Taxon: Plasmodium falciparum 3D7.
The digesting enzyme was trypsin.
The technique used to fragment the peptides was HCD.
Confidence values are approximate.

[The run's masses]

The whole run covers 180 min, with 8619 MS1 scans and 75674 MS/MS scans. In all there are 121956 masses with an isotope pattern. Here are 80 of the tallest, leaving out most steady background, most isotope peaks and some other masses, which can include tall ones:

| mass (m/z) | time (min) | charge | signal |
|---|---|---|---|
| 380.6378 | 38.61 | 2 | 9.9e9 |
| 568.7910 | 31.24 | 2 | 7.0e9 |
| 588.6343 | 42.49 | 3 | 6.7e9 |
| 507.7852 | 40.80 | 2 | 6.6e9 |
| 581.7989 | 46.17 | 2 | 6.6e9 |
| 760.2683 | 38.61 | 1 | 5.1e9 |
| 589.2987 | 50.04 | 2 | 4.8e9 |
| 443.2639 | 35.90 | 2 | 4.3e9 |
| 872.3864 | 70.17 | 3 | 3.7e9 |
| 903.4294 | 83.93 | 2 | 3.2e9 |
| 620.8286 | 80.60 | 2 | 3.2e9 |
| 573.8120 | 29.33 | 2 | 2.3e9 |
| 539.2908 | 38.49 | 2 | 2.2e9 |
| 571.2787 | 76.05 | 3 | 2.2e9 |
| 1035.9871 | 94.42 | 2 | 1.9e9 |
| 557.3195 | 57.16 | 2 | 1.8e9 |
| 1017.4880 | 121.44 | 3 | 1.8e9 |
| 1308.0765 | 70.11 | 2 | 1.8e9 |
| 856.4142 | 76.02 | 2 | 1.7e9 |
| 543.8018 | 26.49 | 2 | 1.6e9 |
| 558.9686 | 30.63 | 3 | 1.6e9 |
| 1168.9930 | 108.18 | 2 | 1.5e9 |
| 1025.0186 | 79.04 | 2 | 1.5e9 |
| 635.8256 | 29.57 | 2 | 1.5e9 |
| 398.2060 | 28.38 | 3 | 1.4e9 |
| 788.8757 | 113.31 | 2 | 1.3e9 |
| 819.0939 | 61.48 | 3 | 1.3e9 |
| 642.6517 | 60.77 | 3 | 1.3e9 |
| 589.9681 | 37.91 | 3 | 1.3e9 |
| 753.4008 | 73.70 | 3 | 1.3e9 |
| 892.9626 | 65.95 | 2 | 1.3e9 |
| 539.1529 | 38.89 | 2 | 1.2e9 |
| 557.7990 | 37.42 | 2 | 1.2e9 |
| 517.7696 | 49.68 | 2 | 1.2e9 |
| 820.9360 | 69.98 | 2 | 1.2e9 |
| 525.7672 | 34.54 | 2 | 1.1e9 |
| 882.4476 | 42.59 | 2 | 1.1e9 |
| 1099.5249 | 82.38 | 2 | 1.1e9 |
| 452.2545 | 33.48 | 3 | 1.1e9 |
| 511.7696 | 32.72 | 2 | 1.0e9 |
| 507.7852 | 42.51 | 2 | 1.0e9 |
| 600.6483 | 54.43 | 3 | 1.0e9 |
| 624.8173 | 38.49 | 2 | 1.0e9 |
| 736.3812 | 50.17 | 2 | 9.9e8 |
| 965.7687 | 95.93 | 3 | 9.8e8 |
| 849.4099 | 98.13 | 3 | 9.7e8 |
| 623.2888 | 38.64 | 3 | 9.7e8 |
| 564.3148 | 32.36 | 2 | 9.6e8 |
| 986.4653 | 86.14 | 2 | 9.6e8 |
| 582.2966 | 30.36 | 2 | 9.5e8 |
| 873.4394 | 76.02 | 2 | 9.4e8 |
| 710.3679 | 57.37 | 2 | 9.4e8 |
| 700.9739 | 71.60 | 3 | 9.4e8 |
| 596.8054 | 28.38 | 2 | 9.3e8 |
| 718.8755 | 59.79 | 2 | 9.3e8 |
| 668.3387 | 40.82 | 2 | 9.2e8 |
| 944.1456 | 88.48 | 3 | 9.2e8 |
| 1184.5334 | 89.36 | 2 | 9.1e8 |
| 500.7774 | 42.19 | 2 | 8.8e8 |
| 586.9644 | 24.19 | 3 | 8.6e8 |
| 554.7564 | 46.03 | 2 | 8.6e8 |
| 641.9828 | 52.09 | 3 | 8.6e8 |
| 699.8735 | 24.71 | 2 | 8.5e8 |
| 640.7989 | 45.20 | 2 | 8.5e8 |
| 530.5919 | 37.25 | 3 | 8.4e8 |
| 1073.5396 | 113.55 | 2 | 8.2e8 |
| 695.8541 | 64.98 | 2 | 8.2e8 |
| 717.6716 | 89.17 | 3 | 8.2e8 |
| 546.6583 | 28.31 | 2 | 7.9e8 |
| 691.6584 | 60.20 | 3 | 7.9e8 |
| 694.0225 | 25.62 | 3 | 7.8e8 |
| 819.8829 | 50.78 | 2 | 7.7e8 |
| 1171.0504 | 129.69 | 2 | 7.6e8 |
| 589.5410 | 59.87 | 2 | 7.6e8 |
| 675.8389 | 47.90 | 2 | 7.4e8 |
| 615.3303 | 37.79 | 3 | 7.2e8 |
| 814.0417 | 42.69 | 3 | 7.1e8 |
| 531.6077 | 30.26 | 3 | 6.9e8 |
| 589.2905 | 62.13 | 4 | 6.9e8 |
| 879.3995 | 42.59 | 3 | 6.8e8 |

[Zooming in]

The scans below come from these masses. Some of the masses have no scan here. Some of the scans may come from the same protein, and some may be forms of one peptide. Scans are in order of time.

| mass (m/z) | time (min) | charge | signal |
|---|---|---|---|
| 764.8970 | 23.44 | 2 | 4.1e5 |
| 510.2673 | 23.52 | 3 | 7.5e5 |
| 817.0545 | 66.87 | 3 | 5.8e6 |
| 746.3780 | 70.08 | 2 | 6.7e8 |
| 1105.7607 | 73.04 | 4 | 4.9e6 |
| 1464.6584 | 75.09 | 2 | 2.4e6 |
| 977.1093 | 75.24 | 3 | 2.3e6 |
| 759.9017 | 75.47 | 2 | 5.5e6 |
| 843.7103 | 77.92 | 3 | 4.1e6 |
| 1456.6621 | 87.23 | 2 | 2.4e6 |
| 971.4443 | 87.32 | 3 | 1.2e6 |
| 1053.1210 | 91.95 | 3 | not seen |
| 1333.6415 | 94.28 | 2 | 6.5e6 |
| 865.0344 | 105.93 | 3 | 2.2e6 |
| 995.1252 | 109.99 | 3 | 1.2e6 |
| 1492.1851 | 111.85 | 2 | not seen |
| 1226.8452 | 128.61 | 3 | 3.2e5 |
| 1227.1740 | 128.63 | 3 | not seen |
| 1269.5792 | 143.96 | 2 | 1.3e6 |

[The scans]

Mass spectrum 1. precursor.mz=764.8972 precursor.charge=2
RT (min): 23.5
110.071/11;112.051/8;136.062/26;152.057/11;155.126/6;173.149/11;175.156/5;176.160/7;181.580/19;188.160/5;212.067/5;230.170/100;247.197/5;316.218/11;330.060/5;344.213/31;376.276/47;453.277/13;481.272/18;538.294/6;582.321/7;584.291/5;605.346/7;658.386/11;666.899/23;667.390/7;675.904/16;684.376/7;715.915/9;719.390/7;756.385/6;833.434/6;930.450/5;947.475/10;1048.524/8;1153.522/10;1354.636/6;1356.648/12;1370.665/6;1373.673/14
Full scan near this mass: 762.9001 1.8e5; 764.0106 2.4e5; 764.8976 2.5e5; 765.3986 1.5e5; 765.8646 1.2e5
Leading candidate: (tmt)-NHTNNNNDK(tmt), very strong, 99%
Protein: Glutathione S-transferase (GST, Q8ILQ7)
Labelled peaks:
110.071 → imm. H
230.170 → tag ion
316.218 → a1
344.213 → b1
376.276 → y1
453.277 → a2
481.272 → b2
582.321 → b3
584.291 → y8-H2O++
605.346 → y3
719.390 → y4
756.385 → precursor-NH3++
833.434 → y5
930.450 → y6-NH3
947.475 → y6
1048.524 → y7
1153.522 → b8

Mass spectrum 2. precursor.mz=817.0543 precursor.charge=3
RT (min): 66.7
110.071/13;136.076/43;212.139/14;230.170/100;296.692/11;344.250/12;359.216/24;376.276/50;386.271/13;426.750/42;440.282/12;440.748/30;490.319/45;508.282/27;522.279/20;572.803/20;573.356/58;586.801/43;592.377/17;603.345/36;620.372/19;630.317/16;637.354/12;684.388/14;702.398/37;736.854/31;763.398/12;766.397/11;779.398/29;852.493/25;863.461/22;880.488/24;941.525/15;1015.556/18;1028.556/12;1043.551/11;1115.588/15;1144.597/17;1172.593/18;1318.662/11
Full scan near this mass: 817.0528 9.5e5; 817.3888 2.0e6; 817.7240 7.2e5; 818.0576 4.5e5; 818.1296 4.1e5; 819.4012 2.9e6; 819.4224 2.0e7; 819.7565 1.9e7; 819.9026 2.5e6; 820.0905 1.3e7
Leading candidate: (tmt)-RAYPYYESSGS(ph)LEM(ox)NK(tmt), moderate, 65%; else (tmt)-RAYPYYESS(ph)GSLEM(ox)NK(tmt), very weak, 30%
Protein: Phosphoinositide-binding protein, putative (PF3D7_0704400, Q8IC26)
Labelled peaks, taking the likeliest candidate:
136.076 → imm. Y
230.170 → tag ion
359.216 → b4++
376.276 → y1
386.271 → b1
440.282 → b2-NH3
440.748 → b5++
490.319 → y2
522.279 → b6++
573.356 → y3-CH4SO
586.801 → b7++
592.377 → a3
603.345 → b3-NH3
620.372 → b3
630.317 → b8++
637.354 → y3
702.398 → y4-CH4SO
736.854 → b11-H3PO4++
766.397 → y4
852.493 → a5
863.461 → b5-NH3
880.488 → b5
1015.556 → a6
1043.551 → b6
1144.597 → a7
1172.593 → b7

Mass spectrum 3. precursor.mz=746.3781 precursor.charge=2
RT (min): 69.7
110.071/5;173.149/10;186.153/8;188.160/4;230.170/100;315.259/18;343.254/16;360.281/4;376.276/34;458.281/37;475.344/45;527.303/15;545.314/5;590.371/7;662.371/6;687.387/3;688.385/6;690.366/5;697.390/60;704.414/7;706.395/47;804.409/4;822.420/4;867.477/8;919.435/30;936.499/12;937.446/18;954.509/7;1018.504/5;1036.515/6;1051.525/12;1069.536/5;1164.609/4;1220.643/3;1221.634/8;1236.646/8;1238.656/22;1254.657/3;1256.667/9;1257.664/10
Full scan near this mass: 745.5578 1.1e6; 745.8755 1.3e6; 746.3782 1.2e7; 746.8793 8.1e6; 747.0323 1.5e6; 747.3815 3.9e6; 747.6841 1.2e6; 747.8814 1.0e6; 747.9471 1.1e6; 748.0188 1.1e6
Leading candidate: (tmt)-IDS(ph)YNDVK(tmt), very strong, 99%
Protein: Phosphoinositide-binding protein, putative (PF3D7_0704400, Q8IC26)
Labelled peaks:
230.170 → tag ion
315.259 → a1
343.254 → b1
376.276 → y1
458.281 → b2
475.344 → y2
527.303 → b3-H3PO4
590.371 → y3
687.387 → y4-NH3
690.366 → b4-H3PO4
697.390 → precursor-H3PO4++
704.414 → y4
804.409 → b5-H3PO4
867.477 → y5
919.435 → b6-H3PO4
936.499 → y6-H3PO4
1018.504 → b7-H3PO4
1051.525 → y7-H3PO4

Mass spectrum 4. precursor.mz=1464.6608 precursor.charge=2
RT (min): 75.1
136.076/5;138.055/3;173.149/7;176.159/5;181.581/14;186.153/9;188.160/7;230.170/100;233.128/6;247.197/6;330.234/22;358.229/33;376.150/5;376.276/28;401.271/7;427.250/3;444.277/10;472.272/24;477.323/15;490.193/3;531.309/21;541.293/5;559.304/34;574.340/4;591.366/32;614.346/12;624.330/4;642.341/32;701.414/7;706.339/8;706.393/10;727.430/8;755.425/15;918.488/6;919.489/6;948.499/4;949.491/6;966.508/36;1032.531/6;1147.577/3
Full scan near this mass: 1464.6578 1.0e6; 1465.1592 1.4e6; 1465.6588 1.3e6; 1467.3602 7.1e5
Leading candidate: (tmt)-QNSM(ox)IY(ph)NNDSQDNIPYDNTK(tmt), weak, 60%; else (tmt)-QNSM(ox)IYNNDS(ph)QDNIPYDNTK(tmt), very weak, 30%
Protein: Phosphoinositide-binding protein, putative (PF3D7_0704400, Q8IC26)
Labelled peaks, taking the likeliest candidate:
136.076 → imm. Y
230.170 → tag ion
330.234 → a1
358.229 → b1
376.150 → int. PYD
376.276 → y1
444.277 → a2
472.272 → b2
477.323 → y2
490.193 → int. PYDN
531.309 → a3
541.293 → b3-H2O
559.304 → b3
574.340 → y3-NH3
591.366 → y3
642.341 → b4-CH4SO
706.339 → b4
706.393 → y4
755.425 → b5-CH4SO
948.499 → y6-H2O
949.491 → y6-NH3
966.508 → y6

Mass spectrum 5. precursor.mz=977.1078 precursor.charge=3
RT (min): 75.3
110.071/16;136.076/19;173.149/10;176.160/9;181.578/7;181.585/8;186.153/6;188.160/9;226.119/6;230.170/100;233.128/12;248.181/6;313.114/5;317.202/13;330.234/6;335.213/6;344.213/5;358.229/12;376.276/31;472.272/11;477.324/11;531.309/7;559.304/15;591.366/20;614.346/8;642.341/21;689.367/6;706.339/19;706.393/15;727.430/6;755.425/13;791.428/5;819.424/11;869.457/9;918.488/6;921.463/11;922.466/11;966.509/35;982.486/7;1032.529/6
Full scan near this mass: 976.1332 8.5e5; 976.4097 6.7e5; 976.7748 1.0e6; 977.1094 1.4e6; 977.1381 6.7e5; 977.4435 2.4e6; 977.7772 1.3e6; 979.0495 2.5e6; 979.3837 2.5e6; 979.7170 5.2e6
Leading candidate: (tmt)-QNSM(ox)IYNNDS(ph)QDNIPYDNTK(tmt) at M+1, moderate, 80%; else (tmt)-QNSM(ox)IY(ph)NNDSQDNIPYDNTK(tmt) at M+1, very weak, 5%; else other, very weak, 15%
Protein: Phosphoinositide-binding protein, putative (PF3D7_0704400, Q8IC26)
Labelled peaks, taking the likeliest candidate:
136.076 → imm. Y
230.170 → tag ion
330.234 → a1
358.229 → b1
376.276 → y1
472.272 → b2
477.324 → y2
531.309 → a3
559.304 → b3
591.366 → y3
642.341 → b4-CH4SO
689.367 → y4-NH3
706.339 → b4
706.393 → y4
755.425 → b5-CH4SO
791.428 → a5
819.424 → b5
869.457 → y5
918.488 → b6-CH4SO
966.509 → y6
982.486 → b6
1032.529 → b7-CH4SO

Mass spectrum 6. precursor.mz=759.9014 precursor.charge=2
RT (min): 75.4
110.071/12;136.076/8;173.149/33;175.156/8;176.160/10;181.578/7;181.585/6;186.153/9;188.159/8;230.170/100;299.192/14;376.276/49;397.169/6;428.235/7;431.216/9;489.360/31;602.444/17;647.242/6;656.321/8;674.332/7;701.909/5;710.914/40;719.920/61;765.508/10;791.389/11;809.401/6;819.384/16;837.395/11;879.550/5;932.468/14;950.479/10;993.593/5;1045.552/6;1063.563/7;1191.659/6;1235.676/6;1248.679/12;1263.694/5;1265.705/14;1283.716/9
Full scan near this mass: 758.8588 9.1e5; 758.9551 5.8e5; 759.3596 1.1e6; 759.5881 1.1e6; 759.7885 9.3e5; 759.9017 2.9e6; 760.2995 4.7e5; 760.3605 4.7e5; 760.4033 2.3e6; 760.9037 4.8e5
Leading candidate: (tmt)-S(ph)ENNYIIK(tmt), very strong, 99%
Protein: Phosphoinositide-binding protein, putative (PF3D7_0704400, Q8IC26)
Labelled peaks:
136.076 → imm. Y
230.170 → tag ion
376.276 → y1
397.169 → b1
428.235 → b2-H3PO4
489.360 → y2
602.444 → y3
656.321 → b4-H3PO4
710.914 → precursor-H3PO4++
765.508 → y4
819.384 → b5-H3PO4
879.550 → y5
932.468 → b6-H3PO4
993.593 → y6
1045.552 → b7-H3PO4

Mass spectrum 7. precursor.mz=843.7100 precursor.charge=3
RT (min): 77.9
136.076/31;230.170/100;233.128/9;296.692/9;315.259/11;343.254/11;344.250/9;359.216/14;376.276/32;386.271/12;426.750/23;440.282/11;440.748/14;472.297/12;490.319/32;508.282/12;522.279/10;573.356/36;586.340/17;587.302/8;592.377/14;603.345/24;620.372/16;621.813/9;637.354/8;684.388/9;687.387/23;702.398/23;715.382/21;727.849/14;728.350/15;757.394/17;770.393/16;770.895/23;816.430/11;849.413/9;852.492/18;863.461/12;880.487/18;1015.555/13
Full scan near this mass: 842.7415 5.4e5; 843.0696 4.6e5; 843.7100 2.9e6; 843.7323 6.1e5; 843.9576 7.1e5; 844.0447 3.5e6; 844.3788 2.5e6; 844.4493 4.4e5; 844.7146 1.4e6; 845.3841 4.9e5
Leading candidate: (tmt)-RAYPYYES(ph)S(ph)GSLEM(ox)NK(tmt), weak, 40%; else (tmt)-RAYPYYESS(ph)GS(ph)LEM(ox)NK(tmt), very weak, 30%; else (tmt)-RAYPYYES(ph)SGS(ph)LEM(ox)NK(tmt), very weak, 30%
Protein: Phosphoinositide-binding protein, putative (PF3D7_0704400, Q8IC26)
Labelled peaks, taking the likeliest candidate:
136.076 → imm. Y
230.170 → tag ion
359.216 → b4++
376.276 → y1
386.271 → b1
440.282 → b2-NH3
440.748 → b5++
490.319 → y2
522.279 → b6++
573.356 → y3-CH4SO
592.377 → a3
603.345 → b3-NH3
620.372 → b3
637.354 → y3
702.398 → y4-CH4SO
852.492 → a5
863.461 → b5-NH3
880.487 → b5

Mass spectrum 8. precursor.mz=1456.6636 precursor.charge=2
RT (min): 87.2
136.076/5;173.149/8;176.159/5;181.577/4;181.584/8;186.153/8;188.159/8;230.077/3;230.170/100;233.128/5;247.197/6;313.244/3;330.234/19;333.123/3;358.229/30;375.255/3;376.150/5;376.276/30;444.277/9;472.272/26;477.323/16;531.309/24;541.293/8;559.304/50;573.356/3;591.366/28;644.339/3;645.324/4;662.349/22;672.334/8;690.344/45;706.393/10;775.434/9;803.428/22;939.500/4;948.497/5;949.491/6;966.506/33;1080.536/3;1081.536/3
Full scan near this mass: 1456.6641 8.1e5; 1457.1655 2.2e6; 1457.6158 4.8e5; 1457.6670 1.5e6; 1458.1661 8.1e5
Leading candidate: (tmt)-QNSMIYNNDS(ph)QDNIPYDNTK(tmt), strong, 95%
Protein: Phosphoinositide-binding protein, putative (PF3D7_0704400, Q8IC26)
Labelled peaks:
136.076 → imm. Y
230.077 → int. ND
230.170 → tag ion
330.234 → a1
333.123 → int. NSM
358.229 → b1
376.150 → int. PYD
376.276 → y1
444.277 → a2
472.272 → b2
477.323 → y2
531.309 → a3
541.293 → b3-H2O
559.304 → b3
573.356 → y3-H2O
591.366 → y3
662.349 → a4
672.334 → b4-H2O
690.344 → b4
706.393 → y4
775.434 → a5
803.428 → b5
949.491 → y6-NH3
1080.536 → b7
1081.536 → b7 M+1

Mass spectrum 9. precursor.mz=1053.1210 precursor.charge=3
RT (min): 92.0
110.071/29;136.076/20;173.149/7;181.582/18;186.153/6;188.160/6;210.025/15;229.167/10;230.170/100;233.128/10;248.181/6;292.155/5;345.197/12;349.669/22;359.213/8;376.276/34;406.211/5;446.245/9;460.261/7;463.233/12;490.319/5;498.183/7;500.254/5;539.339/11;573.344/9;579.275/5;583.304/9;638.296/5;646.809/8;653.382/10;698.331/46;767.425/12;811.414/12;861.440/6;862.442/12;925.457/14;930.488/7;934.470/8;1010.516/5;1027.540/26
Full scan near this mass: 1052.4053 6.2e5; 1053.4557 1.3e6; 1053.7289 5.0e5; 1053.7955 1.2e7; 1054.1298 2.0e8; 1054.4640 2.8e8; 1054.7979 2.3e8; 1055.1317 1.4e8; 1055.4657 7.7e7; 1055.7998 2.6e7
Leading candidate: (tmt)-DTHDINYS(ph)YTTT(ph)DDVPYNNYK(tmt), very weak, 25%; else (tmt)-DTHDINYS(ph)YTT(ph)TDDVPYNNYK(tmt), very weak, 25%; else (tmt)-DTHDINYS(ph)YT(ph)TTDDVPYNNYK(tmt), very weak, 20%; else (tmt)-DTHDINYS(ph)Y(ph)TTTDDVPYNNYK(tmt), very weak, 20%
Protein: Phosphoinositide-binding protein, putative (PF3D7_0704400, Q8IC26)
Labelled peaks, taking the likeliest candidate:
110.071 → imm. H
136.076 → imm. Y
230.170 → tag ion
292.155 → b3++
345.197 → b1
349.669 → b4++
376.276 → y1
406.211 → b5++
446.245 → b2
463.233 → b6++
539.339 → y2
579.275 → b8-H3PO4++
583.304 → b3
653.382 → y3
698.331 → b4
767.425 → y4
811.414 → b5
925.457 → b6
930.488 → y5
1010.516 → y6-NH3
1027.540 → y6

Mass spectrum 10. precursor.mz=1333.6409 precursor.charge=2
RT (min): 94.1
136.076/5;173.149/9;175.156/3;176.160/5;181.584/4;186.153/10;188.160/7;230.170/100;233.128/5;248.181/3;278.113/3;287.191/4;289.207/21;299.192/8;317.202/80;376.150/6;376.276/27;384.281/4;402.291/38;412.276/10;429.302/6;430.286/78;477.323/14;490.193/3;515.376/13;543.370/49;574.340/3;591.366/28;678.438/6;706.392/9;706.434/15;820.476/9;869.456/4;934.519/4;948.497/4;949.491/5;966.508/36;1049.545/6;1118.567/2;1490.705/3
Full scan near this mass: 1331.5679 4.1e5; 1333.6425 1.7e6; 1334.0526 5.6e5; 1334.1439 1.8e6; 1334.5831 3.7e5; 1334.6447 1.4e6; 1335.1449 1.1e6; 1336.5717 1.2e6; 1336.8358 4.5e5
Leading candidate: (tmt)-SIIYNNDS(ph)QENIPYDNTK(tmt), very strong, 99%
Protein: Phosphoinositide-binding protein, putative (PF3D7_0704400, Q8IC26)
Labelled peaks:
136.076 → imm. Y
230.170 → tag ion
278.113 → int. YN
289.207 → a1
317.202 → b1
376.150 → int. PYD
376.276 → y1
402.291 → a2
412.276 → b2-H2O
430.286 → b2
477.323 → y2
490.193 → int. PYDN
515.376 → a3
543.370 → b3
574.340 → y3-NH3
591.366 → y3
678.438 → a4
706.392 → y4
706.434 → b4
820.476 → b5
869.456 → y5
934.519 → b6
948.497 → y6-H2O
949.491 → y6-NH3
966.508 → y6
1049.545 → b7
1118.567 → b8-H3PO4

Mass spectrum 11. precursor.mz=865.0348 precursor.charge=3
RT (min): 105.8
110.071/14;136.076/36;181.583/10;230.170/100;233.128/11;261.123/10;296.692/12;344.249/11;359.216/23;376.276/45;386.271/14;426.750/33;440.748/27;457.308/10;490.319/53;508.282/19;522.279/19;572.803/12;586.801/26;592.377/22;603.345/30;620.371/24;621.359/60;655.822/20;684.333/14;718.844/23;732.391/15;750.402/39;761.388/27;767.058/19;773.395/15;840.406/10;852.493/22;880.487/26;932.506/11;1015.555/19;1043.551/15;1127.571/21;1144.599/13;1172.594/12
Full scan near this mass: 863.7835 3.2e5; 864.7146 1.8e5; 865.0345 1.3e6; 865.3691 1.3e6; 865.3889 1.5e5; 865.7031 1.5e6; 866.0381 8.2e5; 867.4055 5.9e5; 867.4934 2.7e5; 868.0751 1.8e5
Leading candidate: (tmt)-RAYPYYES(ph)S(ph)GS(ph)LEMNK(tmt), strong, 95%
Protein: Phosphoinositide-binding protein, putative (PF3D7_0704400, Q8IC26)
Labelled peaks:
136.076 → imm. Y
230.170 → tag ion
233.128 → int. YP-CO
261.123 → int. YP
359.216 → b4++
376.276 → y1
386.271 → b1
440.748 → b5++
457.308 → b2
490.319 → y2
522.279 → b6++
586.801 → b7++
592.377 → a3
603.345 → b3-NH3
620.371 → b3
621.359 → y3
732.391 → y4-H2O
750.402 → y4
852.493 → a5
880.487 → b5
932.506 → y6-H3PO4
1015.555 → a6
1043.551 → b6
1144.599 → a7
1172.594 → b7

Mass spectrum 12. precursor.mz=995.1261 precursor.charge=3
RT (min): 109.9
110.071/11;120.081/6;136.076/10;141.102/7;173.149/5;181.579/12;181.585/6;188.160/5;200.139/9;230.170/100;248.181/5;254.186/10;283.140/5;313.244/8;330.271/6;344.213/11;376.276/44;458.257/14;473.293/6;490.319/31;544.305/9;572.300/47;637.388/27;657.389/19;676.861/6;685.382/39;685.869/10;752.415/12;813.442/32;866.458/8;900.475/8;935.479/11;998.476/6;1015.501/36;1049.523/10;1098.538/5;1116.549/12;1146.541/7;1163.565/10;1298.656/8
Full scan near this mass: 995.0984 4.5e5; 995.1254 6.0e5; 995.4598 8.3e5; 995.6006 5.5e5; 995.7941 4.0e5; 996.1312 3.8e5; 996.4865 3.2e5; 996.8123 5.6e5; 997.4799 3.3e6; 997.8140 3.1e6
Leading candidate: (tmt)-NNNIQSDTLS(ph)VNINNS(ph)NDFNK(tmt), strong, 95%
Protein: Basal complex transmembrane protein 1 (PF3D7_0611600, C6KSW1)
Labelled peaks:
120.081 → imm. F
230.170 → tag ion
344.213 → b1
376.276 → y1
458.257 → b2
473.293 → y2-NH3
490.319 → y2
544.305 → a3
572.300 → b3
637.388 → y3
657.389 → a4
685.382 → b4
752.415 → y4
813.442 → b5
866.458 → y5
900.475 → b6
935.479 → y6-H3PO4
998.476 → b7-NH3
1015.501 → b7
1049.523 → y7-H3PO4
1098.538 → b8-H2O
1116.549 → b8
1163.565 → y8-H3PO4
1298.656 → b10-H3PO4

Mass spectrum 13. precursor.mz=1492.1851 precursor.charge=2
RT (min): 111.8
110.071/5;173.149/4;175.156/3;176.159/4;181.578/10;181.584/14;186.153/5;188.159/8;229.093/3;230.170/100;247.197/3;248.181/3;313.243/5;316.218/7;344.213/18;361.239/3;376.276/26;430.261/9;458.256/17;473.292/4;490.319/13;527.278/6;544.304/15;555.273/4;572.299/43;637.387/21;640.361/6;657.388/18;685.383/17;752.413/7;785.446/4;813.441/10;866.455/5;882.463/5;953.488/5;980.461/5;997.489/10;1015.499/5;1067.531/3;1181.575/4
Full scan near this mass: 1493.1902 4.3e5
The same neutral mass as scan 12, at another charge, but 2 min later. A modification may sit on another residue here, which would move the fragments between the two sites. The peaks in common include that scan's b4, b5, b7, y1, y2, y3, y4 and y5.
Leading candidate: (tmt)-NNNIQSDT(ph)LS(ph)VNINNSNDFNK(tmt), moderate, 70%; else (tmt)-NNNIQS(ph)DTLS(ph)VNINNSNDFNK(tmt), very weak, 15%; else (tmt)-NNNIQS(ph)DT(ph)LSVNINNSNDFNK(tmt), very weak, 10%
Protein: Basal complex transmembrane protein 1 (PF3D7_0611600, C6KSW1)
Labelled peaks, taking the likeliest candidate:
229.093 → int. NN
230.170 → tag ion
316.218 → a1
344.213 → b1
376.276 → y1
430.261 → a2
458.256 → b2
473.292 → y2-NH3
490.319 → y2
544.304 → a3
555.273 → b3-NH3
572.299 → b3
637.387 → y3
657.388 → a4
685.383 → b4
752.413 → y4
785.446 → a5
813.441 → b5
866.455 → y5
882.463 → b6-H2O
953.488 → y6
997.489 → b7-H2O
1015.499 → b7
1067.531 → y7
1181.575 → y8

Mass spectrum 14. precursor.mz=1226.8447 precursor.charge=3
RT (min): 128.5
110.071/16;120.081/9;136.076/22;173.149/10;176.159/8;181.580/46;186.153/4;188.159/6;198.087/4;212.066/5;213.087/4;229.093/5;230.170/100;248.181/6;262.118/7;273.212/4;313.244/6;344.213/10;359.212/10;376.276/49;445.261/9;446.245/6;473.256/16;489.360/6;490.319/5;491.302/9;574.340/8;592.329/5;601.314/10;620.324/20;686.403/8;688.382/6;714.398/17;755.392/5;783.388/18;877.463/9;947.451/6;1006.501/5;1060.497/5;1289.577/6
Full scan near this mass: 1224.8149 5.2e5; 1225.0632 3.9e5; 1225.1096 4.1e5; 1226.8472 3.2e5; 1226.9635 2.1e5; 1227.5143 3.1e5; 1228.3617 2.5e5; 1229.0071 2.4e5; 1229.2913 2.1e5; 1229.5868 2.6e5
Leading candidate: (tmt)-NEFYYNNNINTENNFNFNDS(ph)DNT(ph)DK(tmt), weak, 60%; else (tmt)-NEFYYNNNINT(ph)ENNFNFNDSDNT(ph)DK(tmt), very weak, 20%; else (tmt)-NEFYY(ph)NNNINTENNFNFNDSDNT(ph)DK(tmt), very weak, 5%
Protein: Phosphoinositide-binding protein, putative (PF3D7_0704400, Q8IC26)
Labelled peaks, taking the likeliest candidate:
120.081 → imm. F
136.076 → imm. Y
230.170 → tag ion
344.213 → b1
376.276 → y1
445.261 → a2
473.256 → b2
491.302 → y2
574.340 → y3-H3PO4
592.329 → a3
620.324 → b3
688.382 → y4-H3PO4
755.392 → a4
783.388 → b4
1060.497 → b6

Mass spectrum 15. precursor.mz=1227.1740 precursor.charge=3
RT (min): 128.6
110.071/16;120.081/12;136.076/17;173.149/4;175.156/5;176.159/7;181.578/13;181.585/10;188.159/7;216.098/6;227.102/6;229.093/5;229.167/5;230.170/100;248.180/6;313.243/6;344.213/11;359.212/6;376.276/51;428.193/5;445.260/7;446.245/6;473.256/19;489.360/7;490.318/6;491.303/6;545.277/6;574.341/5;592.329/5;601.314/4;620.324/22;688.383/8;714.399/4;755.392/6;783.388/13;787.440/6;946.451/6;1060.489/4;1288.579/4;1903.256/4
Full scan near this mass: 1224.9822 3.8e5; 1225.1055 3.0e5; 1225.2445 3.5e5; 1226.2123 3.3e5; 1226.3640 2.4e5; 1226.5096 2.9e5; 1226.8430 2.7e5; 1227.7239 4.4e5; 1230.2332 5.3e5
Leading candidate: (tmt)-NEFYYNNNINTENNFNFNDS(ph)DNT(ph)DK(tmt) at M+1, weak, 55%; else (tmt)-NEFYYNNNINT(ph)ENNFNFNDSDNT(ph)DK(tmt) at M+1, very weak, 20%; else other, very weak, 25%
Protein: Phosphoinositide-binding protein, putative (PF3D7_0704400, Q8IC26), if the peptide is right
Labelled peaks, taking the likeliest candidate:
120.081 → imm. F
136.076 → imm. Y
216.098 → int. NT
229.093 → int. NN
230.170 → tag ion
344.213 → b1
376.276 → y1
445.260 → a2
473.256 → b2
491.303 → y2
574.341 → y3-H3PO4
592.329 → a3
620.324 → b3
688.383 → y4-H3PO4
755.392 → a4
783.388 → b4
946.451 → b5
1060.489 → b6
1288.579 → b8

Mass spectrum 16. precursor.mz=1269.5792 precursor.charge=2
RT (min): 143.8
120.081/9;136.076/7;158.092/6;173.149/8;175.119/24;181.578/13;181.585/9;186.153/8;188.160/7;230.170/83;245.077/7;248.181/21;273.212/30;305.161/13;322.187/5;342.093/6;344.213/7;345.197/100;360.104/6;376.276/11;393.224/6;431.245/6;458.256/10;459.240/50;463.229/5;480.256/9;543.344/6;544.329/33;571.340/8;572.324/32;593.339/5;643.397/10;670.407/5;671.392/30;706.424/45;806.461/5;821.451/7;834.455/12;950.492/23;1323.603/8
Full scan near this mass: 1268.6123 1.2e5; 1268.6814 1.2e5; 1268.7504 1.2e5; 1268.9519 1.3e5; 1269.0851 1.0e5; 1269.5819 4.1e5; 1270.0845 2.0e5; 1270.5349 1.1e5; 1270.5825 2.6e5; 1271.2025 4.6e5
Leading candidate: (tmt)-NN(deam)IVY(ph)VSDEEDEDLISAFR, weak, 50%; else (tmt)-N(deam)NIVY(ph)VSDEEDEDLISAFR, weak, 40%
Protein: Phosphoinositide-binding protein, putative (PF3D7_0704400, Q8IC26)
Labelled peaks, taking the likeliest candidate:
120.081 → imm. F
136.076 → imm. Y
158.092 → y1-NH3
175.119 → y1
230.170 → tag ion
245.077 → int. DE
305.161 → y2-NH3
322.187 → y2
342.093 → int. DED-H2O
344.213 → b1
360.104 → int. DED
393.224 → y3
431.245 → a2
459.240 → b2
463.229 → y4-NH3
480.256 → y4
544.329 → a3
572.324 → b3
593.339 → y5
643.397 → a4
671.392 → b4
706.424 → y6
821.451 → y7
950.492 → y8
1323.603 → y11

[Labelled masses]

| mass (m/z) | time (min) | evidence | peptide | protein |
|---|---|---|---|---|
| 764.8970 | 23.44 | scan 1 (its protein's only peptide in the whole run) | (tmt)-NHTNNNNDK(tmt) | GST (rests on one peptide) |
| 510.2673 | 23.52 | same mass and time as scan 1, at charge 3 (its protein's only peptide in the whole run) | (tmt)-NHTNNNNDK(tmt) | GST (rests on one peptide) |
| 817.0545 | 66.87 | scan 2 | (tmt)-RAYPYYESSGS(ph)LEM(ox)NK(tmt) (site uncertain) | Phosphoinositide-binding protein, putative (Q8IC26) |
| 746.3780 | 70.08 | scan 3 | (tmt)-IDS(ph)YNDVK(tmt) | Phosphoinositide-binding protein, putative (Q8IC26) |
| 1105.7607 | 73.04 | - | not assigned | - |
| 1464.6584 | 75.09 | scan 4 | (tmt)-QNSM(ox)IY(ph)NNDSQDNIPYDNTK(tmt) (site uncertain) | Phosphoinositide-binding protein, putative (Q8IC26) |
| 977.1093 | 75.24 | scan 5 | (tmt)-QNSM(ox)IYNNDS(ph)QDNIPYDNTK(tmt) at M+1 (site uncertain) | Phosphoinositide-binding protein, putative (Q8IC26) |
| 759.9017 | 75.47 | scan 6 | (tmt)-S(ph)ENNYIIK(tmt) | Phosphoinositide-binding protein, putative (Q8IC26) |
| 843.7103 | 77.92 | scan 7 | (tmt)-RAYPYYES(ph)S(ph)GSLEM(ox)NK(tmt) (site uncertain) | Phosphoinositide-binding protein, putative (Q8IC26) |
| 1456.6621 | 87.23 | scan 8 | (tmt)-QNSMIYNNDS(ph)QDNIPYDNTK(tmt) | Phosphoinositide-binding protein, putative (Q8IC26) |
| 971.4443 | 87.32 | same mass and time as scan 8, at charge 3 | (tmt)-QNSMIYNNDS(ph)QDNIPYDNTK(tmt) | Phosphoinositide-binding protein, putative (Q8IC26) |
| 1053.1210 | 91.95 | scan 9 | (tmt)-DTHDINYS(ph)YTTT(ph)DDVPYNNYK(tmt) (site uncertain) | Phosphoinositide-binding protein, putative (Q8IC26) |
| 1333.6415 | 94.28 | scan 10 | (tmt)-SIIYNNDS(ph)QENIPYDNTK(tmt) | Phosphoinositide-binding protein, putative (Q8IC26) |
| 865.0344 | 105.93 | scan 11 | (tmt)-RAYPYYES(ph)S(ph)GS(ph)LEMNK(tmt) | Phosphoinositide-binding protein, putative (Q8IC26) |
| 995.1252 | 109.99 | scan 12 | (tmt)-NNNIQSDTLS(ph)VNINNS(ph)NDFNK(tmt) | Basal complex transmembrane protein 1 (C6KSW1) |
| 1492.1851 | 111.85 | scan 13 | (tmt)-NNNIQSDT(ph)LS(ph)VNINNSNDFNK(tmt) (site uncertain) | Basal complex transmembrane protein 1 (C6KSW1) |
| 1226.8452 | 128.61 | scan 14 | (tmt)-NEFYYNNNINTENNFNFNDS(ph)DNT(ph)DK(tmt) (site uncertain) | Phosphoinositide-binding protein, putative (Q8IC26) |
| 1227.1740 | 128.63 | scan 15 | (tmt)-NEFYYNNNINTENNFNFNDS(ph)DNT(ph)DK(tmt) at M+1 (uncertain) | Phosphoinositide-binding protein, putative (Q8IC26), if the peptide is right |
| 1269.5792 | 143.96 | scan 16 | (tmt)-NN(deam)IVY(ph)VSDEEDEDLISAFR (uncertain) | Phosphoinositide-binding protein, putative (Q8IC26) |

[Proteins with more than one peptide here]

- Scans 2, 3, 4, 5, 6, 7, 8, 9, 10, 11, 14 and 16: 8 peptides of Phosphoinositide-binding protein, putative (PF3D7_0704400, Q8IC26). These scans cover residues 605-629, 676-683, 692-699, 739-754, 774-793, 797-814, 950-970 and 992-1010 of its 1010 residues. Scan 15 may belong here too.